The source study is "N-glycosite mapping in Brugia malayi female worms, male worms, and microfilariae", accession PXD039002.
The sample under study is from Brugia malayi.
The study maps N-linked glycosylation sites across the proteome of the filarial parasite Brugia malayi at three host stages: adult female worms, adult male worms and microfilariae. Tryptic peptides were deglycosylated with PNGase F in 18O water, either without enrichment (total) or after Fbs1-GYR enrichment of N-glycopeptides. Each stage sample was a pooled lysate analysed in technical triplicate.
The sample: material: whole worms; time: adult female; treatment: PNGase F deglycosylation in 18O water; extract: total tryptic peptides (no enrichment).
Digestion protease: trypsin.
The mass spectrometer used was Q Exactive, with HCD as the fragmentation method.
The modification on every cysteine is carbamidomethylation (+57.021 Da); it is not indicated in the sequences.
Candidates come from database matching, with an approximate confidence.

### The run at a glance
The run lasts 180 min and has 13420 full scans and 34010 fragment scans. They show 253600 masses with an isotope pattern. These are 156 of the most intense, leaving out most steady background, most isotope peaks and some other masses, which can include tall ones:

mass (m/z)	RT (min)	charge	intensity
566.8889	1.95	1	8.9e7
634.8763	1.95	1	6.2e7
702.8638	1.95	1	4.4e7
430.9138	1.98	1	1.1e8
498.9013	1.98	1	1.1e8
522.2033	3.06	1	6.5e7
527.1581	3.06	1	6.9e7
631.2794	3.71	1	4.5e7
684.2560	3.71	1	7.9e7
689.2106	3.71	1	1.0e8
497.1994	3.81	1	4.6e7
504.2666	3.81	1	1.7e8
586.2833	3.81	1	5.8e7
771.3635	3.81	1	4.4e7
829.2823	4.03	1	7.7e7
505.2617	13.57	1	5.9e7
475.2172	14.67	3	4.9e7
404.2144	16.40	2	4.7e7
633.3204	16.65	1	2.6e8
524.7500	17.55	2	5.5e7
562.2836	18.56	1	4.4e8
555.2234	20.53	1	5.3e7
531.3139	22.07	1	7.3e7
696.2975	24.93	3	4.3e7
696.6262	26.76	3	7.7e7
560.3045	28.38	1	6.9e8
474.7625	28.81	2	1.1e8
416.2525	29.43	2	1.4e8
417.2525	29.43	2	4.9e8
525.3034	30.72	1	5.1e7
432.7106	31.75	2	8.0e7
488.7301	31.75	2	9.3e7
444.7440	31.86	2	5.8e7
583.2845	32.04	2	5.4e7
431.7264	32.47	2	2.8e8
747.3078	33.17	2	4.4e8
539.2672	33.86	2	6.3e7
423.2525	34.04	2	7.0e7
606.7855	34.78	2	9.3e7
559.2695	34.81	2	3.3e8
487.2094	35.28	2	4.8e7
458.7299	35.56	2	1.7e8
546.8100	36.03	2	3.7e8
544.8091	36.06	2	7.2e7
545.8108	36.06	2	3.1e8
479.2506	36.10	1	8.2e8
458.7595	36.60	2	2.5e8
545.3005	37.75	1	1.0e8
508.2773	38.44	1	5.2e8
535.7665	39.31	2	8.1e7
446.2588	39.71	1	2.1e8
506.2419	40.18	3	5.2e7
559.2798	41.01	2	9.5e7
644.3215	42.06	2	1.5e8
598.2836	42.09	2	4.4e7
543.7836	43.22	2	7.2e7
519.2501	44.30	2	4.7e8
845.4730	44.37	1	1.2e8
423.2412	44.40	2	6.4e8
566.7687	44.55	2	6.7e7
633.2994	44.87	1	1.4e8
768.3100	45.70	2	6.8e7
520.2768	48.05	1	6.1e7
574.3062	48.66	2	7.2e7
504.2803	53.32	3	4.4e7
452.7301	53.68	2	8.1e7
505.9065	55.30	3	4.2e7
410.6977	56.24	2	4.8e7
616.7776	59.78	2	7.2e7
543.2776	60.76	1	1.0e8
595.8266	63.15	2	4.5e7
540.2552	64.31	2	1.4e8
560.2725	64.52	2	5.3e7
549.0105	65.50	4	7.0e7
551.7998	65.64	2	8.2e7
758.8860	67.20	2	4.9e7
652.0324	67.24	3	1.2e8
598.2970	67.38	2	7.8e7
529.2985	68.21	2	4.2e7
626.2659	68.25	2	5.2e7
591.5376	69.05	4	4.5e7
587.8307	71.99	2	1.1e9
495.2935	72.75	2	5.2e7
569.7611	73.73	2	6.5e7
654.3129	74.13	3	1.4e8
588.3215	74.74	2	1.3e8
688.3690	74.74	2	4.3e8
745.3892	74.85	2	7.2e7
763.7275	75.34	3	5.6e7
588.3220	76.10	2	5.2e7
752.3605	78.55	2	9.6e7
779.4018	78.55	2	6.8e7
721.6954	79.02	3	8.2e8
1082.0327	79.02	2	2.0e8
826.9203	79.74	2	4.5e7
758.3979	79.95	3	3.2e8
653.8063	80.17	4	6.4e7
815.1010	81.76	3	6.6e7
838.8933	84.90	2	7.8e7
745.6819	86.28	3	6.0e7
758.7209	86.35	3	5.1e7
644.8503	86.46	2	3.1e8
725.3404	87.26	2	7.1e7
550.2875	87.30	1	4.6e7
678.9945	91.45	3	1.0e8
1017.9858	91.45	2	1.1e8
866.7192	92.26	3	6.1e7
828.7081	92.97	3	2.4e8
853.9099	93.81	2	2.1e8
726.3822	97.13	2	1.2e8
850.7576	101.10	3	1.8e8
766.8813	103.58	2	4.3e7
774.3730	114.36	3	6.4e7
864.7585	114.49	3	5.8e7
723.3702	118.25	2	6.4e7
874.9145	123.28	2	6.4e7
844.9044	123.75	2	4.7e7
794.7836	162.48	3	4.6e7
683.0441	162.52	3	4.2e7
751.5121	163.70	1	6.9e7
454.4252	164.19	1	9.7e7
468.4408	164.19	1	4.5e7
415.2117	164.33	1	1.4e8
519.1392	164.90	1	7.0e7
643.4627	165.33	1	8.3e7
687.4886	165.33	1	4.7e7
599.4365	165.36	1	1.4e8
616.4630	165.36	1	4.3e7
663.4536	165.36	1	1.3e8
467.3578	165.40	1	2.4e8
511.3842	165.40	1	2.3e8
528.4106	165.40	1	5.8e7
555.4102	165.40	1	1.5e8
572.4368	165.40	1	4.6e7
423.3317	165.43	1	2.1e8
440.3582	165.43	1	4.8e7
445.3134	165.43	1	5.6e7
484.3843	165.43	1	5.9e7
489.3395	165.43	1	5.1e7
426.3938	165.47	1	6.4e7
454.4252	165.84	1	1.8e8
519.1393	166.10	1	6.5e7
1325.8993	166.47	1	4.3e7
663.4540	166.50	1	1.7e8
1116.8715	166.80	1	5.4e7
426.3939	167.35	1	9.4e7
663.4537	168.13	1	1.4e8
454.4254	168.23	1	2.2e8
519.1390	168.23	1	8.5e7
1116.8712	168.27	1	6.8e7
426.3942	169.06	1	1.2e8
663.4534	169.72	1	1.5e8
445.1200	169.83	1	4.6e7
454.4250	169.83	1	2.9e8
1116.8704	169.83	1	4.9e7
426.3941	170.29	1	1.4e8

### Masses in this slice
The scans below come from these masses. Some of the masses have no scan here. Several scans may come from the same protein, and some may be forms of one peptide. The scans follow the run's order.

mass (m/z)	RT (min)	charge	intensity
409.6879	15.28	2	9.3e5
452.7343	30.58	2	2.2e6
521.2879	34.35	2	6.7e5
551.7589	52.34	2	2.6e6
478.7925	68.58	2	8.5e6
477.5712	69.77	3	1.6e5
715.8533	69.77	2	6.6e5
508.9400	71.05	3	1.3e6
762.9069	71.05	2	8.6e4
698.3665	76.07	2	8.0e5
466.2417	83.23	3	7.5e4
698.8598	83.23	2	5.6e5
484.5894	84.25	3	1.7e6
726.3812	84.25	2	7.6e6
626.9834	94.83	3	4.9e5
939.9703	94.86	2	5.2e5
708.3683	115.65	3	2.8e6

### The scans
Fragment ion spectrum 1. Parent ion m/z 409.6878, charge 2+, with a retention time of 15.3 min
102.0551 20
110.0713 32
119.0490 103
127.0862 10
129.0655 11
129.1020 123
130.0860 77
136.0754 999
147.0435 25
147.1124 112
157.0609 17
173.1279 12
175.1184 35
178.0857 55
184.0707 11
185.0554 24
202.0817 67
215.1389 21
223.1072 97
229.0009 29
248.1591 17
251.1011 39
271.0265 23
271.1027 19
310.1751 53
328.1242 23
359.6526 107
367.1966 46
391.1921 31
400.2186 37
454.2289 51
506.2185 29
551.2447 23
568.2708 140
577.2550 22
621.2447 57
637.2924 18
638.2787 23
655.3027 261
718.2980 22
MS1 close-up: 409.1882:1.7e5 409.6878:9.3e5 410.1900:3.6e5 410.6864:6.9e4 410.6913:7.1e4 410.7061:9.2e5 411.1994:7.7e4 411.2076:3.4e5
Candidates, best first: {"YSNSGYK": 0.99}
Marked peaks:
Imm-Y	136.08
y6+	655.30
y5+	568.27
y1-H2O+	129.10
y1+	147.11
a2+	223.11
y1-NH3+	130.09
internal SN	202.08
y2+	310.18
y4+	454.23
y3+	367.20
b2+	251.10
y6-NH3+	638.28
y5-NH3+	551.24
y6-H2O+	637.29
internal SN-H2O	184.07

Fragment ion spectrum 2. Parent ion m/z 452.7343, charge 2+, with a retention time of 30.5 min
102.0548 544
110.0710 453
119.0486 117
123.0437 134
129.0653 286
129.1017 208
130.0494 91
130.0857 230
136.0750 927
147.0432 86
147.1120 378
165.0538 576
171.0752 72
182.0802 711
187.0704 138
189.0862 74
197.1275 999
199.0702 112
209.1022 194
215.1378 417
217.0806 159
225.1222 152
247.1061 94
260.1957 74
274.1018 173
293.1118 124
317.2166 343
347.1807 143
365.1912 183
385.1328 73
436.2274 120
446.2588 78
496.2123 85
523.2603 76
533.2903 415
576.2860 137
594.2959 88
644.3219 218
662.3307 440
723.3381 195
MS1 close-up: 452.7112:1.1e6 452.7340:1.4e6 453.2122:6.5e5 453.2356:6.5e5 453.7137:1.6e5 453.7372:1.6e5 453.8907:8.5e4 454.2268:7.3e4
Candidates, best first: {"EIESEGLK": 0.99}
Marked peaks:
a1+	102.05
y6+	662.33
a2+	215.14
y5+	533.29
y1+	147.11
y3+	317.22
y1-NH3+	130.09
y6-H2O+	644.32
y1-H2O+	129.10
internal SEG	274.10
b2-H2O+	225.12
y4+	446.26
y2+	260.20

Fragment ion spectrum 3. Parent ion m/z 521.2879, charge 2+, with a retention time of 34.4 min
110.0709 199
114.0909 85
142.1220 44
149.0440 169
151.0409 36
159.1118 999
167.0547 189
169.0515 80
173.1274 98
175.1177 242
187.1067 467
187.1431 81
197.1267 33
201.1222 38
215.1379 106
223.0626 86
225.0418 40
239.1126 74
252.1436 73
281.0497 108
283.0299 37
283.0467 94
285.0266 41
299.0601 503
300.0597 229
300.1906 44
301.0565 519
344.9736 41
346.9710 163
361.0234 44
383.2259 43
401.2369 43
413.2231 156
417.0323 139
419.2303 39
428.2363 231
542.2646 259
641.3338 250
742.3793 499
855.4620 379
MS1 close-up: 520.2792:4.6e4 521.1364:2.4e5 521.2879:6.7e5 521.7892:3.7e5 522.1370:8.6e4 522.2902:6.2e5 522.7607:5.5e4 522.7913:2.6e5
Candidates, best first: {"SVLTVETHR": 0.99}
Marked peaks:
a2+	159.11
y6+	742.38
b2+	187.11
y7+	855.46
y4+	542.26
y5+	641.33
y1+	175.12
y7++	428.24
Imm-H	110.07
y3+	413.22
internal LT	215.14
internal TV-CO	173.13
internal LT-CO	187.14
internal TH	239.11
b3+	300.19
b4+	401.24
b4-H2O+	383.23
y7-H2O++	419.23
internal TV	201.12
internal LT-H2O	197.13

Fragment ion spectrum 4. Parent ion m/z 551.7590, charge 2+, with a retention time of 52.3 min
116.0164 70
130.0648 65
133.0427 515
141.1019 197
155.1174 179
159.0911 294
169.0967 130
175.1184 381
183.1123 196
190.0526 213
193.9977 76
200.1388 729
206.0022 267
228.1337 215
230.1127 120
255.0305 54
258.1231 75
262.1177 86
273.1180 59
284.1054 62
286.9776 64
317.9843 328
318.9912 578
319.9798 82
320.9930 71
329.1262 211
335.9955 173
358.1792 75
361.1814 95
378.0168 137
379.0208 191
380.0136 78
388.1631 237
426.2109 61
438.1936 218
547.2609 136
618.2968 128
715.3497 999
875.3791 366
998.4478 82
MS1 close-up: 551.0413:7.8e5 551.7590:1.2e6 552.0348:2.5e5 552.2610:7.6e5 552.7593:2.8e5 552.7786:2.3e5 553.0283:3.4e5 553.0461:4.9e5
Candidates, best first: {"NLCPAWADR": 0.99}
Marked peaks:
y6+	715.35
a2+	200.14
Imm-C(cam)	133.04
y1+	175.12
y7+	875.38
Imm-W	159.09
b3+	388.16
y7++	438.19
b2+	228.13
internal CPA	329.13
internal PA-CO	141.10
y4+	547.26
internal PA	169.10
y5+	618.30
y3+	361.18
y6++	358.18
internal AW	258.12
internal PAWA	426.21
y2-NH3+	273.12

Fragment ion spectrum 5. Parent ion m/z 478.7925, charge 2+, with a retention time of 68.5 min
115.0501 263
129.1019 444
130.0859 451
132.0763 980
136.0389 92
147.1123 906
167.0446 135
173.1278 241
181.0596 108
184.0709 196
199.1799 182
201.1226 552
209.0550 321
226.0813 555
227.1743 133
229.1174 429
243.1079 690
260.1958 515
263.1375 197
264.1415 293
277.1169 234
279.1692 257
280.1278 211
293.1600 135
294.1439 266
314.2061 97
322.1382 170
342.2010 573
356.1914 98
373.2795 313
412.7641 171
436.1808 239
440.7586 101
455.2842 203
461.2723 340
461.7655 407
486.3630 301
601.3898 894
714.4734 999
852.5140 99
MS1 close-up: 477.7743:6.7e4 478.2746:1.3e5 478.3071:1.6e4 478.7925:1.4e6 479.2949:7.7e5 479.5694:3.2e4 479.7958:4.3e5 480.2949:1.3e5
Candidates, best first: {"NQIDILLK": 0.99}
Marked peaks:
y6+	714.47
y1+	147.11
y5+	601.39
b2+	243.11
internal IDI	342.20
b2-NH3+	226.08
internal ID-CO	201.12
y2+	260.20
y1-NH3+	130.09
y1-H2O+	129.10
internal ID	229.12
y3+	373.28
y4+	486.36
internal IDIL	455.28
internal IL-CO	199.18
y7-H2O++	412.76
internal IL	227.17
b3+	356.19

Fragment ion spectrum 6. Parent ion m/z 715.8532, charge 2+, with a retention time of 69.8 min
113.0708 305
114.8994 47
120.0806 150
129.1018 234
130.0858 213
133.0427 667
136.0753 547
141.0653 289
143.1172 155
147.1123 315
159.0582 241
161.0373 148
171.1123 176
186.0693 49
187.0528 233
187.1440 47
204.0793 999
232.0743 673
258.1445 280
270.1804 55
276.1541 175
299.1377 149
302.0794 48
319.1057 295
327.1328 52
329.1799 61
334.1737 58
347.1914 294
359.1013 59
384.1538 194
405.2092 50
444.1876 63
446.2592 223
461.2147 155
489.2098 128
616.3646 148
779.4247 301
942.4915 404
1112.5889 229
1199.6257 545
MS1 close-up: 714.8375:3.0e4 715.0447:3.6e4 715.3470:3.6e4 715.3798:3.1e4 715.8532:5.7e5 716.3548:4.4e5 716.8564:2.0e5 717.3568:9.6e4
Candidates, best first: {"CASGLYYGLVAEK": 0.99}
Marked peaks:
a2+	204.08
b2+	232.07
a1+	133.04
Imm-Y	136.08
y11+	1199.63
y8+	942.49
y1+	147.11
y7+	779.42
b3+	319.11
y3+	347.19
y2-H2O+	258.14
y1-H2O+	129.10
y10+	1112.59
y4+	446.26
y1-NH3+	130.09
internal YYG	384.15
internal GL	171.11
y2+	276.15
internal GL-CO	143.12
a5+	461.21
internal YY-CO	299.14
y6+	616.36
b5+	489.21
y3-H2O+	329.18
internal GLY	334.17
internal GLV	270.18
internal YY	327.13

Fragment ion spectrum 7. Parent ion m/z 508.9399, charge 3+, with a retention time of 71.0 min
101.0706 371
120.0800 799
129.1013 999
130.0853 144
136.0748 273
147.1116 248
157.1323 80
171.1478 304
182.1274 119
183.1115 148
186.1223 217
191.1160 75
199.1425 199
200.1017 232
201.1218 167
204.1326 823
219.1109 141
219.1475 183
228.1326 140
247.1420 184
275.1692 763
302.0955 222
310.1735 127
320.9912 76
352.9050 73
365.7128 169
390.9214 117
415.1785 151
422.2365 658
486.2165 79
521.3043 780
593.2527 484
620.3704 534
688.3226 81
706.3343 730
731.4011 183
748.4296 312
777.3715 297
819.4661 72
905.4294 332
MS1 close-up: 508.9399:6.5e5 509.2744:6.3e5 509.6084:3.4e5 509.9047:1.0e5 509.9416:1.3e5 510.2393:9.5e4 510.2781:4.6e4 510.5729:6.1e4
Candidates, best first: {"KYN[Deamidated]GELAQVVFAGK": 0.95}
Marked peaks:
y1-H2O+	129.10
y2+	204.13
Imm-F	120.08
y5+	521.30
y3+	275.17
b6+	706.33
y4+	422.24
y6+	620.37
b5+	593.25
Imm-Q	101.07
b8+	905.43
y7+	748.43
internal VV-CO	171.15
b7+	777.37
Imm-Y	136.07
y1+	147.11
internal AQ	200.10
internal N[Deamidated]GE	302.10
y2-H2O+	186.12
internal VV	199.14
internal VF	247.14
internal VF-CO	219.15
y7-NH3+	731.40
internal N[Deamidated]GEL	415.18
y1-NH3+	130.09
internal FA	219.11
internal QV	228.13
b6-H2O+	688.32
internal FA-CO	191.12
y8+	819.47

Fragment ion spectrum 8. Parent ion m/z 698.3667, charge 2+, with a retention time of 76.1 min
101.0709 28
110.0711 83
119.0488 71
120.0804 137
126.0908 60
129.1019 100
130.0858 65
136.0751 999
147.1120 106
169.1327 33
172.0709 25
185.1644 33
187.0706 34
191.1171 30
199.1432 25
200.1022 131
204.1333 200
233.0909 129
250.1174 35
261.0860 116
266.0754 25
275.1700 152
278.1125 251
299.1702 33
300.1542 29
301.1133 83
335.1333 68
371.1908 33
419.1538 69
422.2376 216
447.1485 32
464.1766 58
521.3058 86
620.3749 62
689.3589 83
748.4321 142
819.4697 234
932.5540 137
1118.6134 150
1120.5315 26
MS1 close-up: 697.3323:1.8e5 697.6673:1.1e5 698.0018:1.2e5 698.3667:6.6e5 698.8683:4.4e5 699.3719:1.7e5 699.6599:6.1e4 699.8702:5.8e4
Relative to scan 7, the neutral mass is about 129.08 Da lighter. The peaks in common include that scan's y1+, y2+, y3+, y4+, y5+, y6+, y7+ and y8+. Shifted by that mass: that scan's b5+ to 464.18 (b4+ here).
Candidates, best first: {"YNGELAQVVFAGK": 0.99}
Marked peaks:
Imm-Y	136.08
b2+	278.11
y8+	819.47
y4+	422.24
y2+	204.13
y3+	275.17
y11+	1118.61
y7+	748.43
y9+	932.55
Imm-F	120.08
internal AQ	200.10
b2-NH3+	261.09
y1+	147.11
y1-H2O+	129.10
y5+	521.31
internal NGE	301.11
prec-H2O++	689.36
b3+	335.13
y1-NH3+	130.09
y6+	620.37
b4+	464.18
a2+	250.12
internal GE	187.07
internal GELA	371.19
internal AQV	299.17
b4-NH3+	447.15
internal GEL	300.15
Imm-Q	101.07
internal VV	199.14
internal NG	172.07

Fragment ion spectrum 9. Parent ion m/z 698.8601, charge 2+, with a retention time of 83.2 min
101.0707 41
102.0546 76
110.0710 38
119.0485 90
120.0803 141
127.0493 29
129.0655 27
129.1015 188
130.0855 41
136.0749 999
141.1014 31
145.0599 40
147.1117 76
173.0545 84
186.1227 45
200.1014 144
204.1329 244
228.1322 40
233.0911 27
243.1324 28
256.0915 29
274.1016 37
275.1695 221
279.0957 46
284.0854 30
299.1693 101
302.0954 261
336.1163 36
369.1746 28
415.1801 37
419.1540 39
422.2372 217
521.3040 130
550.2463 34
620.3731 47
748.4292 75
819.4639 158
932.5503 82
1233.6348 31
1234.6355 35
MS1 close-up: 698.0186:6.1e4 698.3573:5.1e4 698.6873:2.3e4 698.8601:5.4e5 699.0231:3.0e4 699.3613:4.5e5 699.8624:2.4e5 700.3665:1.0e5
Relative to scan 8, this peptide measures about 0.99 Da heavier. Shared peaks include that scan's y2+, y3+, y4+, y5+, y6+, y7+, y8+ and y9+. Shifted by that mass: that scan's b2+ to 279.10, b3+ to 336.12.
Candidates, best first: {"YN[Deamidated]GELAQVVFAGK": 0.99}
Marked peaks:
Imm-Y	136.07
internal N[Deamidated]GE	302.10
y2+	204.13
y3+	275.17
y4+	422.24
y1-H2O+	129.10
y8+	819.46
internal AQ	200.10
Imm-F	120.08
y5+	521.30
internal AQV	299.17
internal N[Deamidated]G	173.05
y9+	932.55
y1+	147.11
Imm-E	102.05
y7+	748.43
y6+	620.37
b2+	279.10
y2-H2O+	186.12
Imm-Q	101.07
y1-NH3+	130.09
internal QV	228.13
internal N[Deamidated]G-CO	145.06
internal N[Deamidated]GEL	415.18
b3+	336.12
y12+ M+1	1234.64
y12+	1233.63
internal N[Deamidated]GE-H2O	284.09
internal EL	243.13
internal AG	129.07

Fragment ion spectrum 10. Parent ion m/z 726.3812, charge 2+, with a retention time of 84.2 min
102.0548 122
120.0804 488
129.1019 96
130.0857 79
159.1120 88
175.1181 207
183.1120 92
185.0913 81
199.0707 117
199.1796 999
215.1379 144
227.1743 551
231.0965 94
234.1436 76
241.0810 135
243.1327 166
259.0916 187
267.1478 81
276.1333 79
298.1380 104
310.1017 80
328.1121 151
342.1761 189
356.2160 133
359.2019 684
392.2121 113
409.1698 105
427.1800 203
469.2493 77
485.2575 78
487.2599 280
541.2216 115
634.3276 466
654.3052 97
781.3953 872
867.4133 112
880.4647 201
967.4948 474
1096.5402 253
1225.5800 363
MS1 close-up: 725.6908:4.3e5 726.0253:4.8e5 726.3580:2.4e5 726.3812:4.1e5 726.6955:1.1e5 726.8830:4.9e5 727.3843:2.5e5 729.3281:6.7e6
Candidates, best first: {"LLEESVFFQPSR": 0.99}
Marked peaks:
a2+	199.18
y6+	781.40
y3+	359.20
b2+	227.17
Imm-F	120.08
y8+	967.49
y5+	634.33
y10+	1225.58
y4+	487.26
y9+	1096.54
y1+	175.12
y7+	880.46
y3-NH3+	342.18
internal EE	259.09
internal LE	243.13
internal LE-CO	215.14
internal EE-H2O	241.08
b3+	356.22
Imm-E	102.05
internal EE-CO	231.10
internal PS	185.09
internal FQ	276.13
b4+	485.26
y4-H2O+	469.25

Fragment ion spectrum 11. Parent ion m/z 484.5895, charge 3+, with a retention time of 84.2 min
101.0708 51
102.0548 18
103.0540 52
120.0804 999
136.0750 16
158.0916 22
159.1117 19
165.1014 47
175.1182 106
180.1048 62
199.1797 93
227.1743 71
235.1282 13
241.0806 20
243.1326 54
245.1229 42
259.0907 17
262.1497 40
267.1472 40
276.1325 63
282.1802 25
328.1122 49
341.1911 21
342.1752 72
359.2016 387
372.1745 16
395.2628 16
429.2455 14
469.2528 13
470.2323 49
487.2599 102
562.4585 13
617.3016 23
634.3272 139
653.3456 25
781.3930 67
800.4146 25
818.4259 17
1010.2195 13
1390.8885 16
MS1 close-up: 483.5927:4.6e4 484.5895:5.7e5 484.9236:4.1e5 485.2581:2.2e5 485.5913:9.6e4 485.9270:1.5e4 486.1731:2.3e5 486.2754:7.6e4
The same neutral mass as scan 10, in a different charge state and at about the same time. Shared peaks include that scan's b2+, y1+, y3+, y4+, y5+ and y6+.
Candidates, best first: {"LLEESVFFQPSR": 0.99}
Marked peaks:
Imm-F	120.08
y3+	359.20
y5+	634.33
y1+	175.12
y4+	487.26
a2+	199.18
y3-NH3+	342.18
b2+	227.17
y6+	781.39
internal FQ	276.13
y3++	180.10
internal LE	243.13
Imm-Q	101.07
y4-NH3+	470.23
y2-NH3+	245.12
y2+	262.15
b7-H2O+	800.41
b6-H2O+	653.35
y5-NH3+	617.30
y1-NH3+	158.09
y3-H2O+	341.19
internal EE-H2O	241.08
Imm-E	102.05
b7+	818.43
internal EE	259.09
internal LEE	372.17
y4-H2O+	469.25
y4-H2O++	235.13

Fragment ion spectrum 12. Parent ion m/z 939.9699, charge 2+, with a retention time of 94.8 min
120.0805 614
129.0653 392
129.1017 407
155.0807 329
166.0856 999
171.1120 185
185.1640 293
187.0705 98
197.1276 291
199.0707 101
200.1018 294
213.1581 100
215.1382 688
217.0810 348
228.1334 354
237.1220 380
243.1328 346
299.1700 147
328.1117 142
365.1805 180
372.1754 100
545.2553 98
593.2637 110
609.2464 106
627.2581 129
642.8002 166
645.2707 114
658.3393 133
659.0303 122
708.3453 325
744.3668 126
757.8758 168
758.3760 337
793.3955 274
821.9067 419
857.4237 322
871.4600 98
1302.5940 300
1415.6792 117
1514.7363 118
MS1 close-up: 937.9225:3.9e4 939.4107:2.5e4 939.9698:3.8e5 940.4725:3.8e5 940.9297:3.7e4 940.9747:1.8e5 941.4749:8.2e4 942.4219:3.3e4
Candidates, best first: {"EIESEGLKDDSVLVAGAF": 0.99}
Marked peaks:
y1+	166.09
a2+	215.14
Imm-F	120.08
b16++	821.91
internal AG	129.07
y2+	237.12
internal VAG	228.13
internal ES	217.08
b2+	243.13
b13++	708.35
b17++	857.42
b12+	1302.59
internal AGA	200.10
internal VL-CO	185.16
b15++	793.40
internal GL	171.11
y4+	365.18
b14++	757.88
b12-H2O++	642.80
internal VAGA	299.17
b6-H2O+	627.26
b14+	1514.74
b13+	1415.68
b6+	645.27
b11-H2O++	593.26
internal ES-H2O	199.07
internal VL	213.16
b3+	372.18
internal EG	187.07

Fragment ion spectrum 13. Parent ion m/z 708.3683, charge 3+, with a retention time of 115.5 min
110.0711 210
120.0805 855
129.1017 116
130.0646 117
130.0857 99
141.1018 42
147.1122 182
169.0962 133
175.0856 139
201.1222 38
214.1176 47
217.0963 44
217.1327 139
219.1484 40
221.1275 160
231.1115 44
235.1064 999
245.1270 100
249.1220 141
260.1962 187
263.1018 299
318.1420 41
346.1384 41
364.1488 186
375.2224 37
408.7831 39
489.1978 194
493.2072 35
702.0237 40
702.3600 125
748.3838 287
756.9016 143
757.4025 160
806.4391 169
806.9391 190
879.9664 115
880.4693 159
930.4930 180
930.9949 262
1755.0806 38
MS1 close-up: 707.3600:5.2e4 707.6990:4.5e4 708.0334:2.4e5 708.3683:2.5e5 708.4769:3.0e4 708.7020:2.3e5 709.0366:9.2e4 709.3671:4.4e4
Candidates, best first: {"DFTFVNLSLHTVPFEDIK with an M+1 precursor": 0.90}
Marked peaks:
a2+	235.11
Imm-F	120.08
b2+	263.10
y6+	748.38
y16++ M+1	930.99
Imm-H	110.07
internal PFED	489.20
y14++ M+1	806.94
y2+	260.20
b3+	364.15
y1+	147.11
y16++	930.49
y14++	806.44
internal FT-CO	221.13
y13++ M+1	757.40
y15++ M+1	880.47
y13++	756.90
internal FT	249.12
internal PF-CO	217.13
prec-NH3+++	702.36
y1-H2O+	129.10
y15++	879.97
internal PF	245.13
y1-NH3+	130.09
internal VN	214.12
internal FT-H2O	231.11
b3-H2O+	346.14
prec-H2O+++	702.02
internal LS	201.12
y3+	375.22
b4-H2O+	493.21

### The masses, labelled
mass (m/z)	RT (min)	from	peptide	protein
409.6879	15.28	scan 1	YSNSGYK	Bm630
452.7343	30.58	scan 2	EIESEGLK	Bm630
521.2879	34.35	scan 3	SVLTVETHR	Bm630
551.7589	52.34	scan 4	NLCPAWADR	Bm630
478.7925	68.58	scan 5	NQIDILLK	Bm630
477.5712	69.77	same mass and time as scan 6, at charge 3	CASGLYYGLVAEK	Bm630
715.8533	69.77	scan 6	CASGLYYGLVAEK	Bm630
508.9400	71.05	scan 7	KYN[Deamidated]GELAQVVFAGK	Bm630
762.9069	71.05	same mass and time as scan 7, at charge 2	KYN[Deamidated]GELAQVVFAGK	Bm630
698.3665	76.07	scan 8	YNGELAQVVFAGK	Bm630
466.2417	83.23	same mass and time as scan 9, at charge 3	YN[Deamidated]GELAQVVFAGK	Bm630
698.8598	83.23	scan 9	YN[Deamidated]GELAQVVFAGK	Bm630
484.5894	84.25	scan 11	LLEESVFFQPSR	Bm630
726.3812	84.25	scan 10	LLEESVFFQPSR	Bm630
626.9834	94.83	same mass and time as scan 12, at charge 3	EIESEGLKDDSVLVAGAF	Bm630
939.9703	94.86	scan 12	EIESEGLKDDSVLVAGAF	Bm630
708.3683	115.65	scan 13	DFTFVNLSLHTVPFEDIK with an M+1 precursor	Bm630

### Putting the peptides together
- Scans 1, 2, 3, 4, 5, 6, 7, 8, 9, 10, 11, 12 and 13: 11 peptides of Uncharacterized protein (Bm630, A0A4E9EXP0). These scans cover residues 110-116, 189-206, 223-248, 291-299, 320-345, 361-369 and 386-398 of its 416 residues.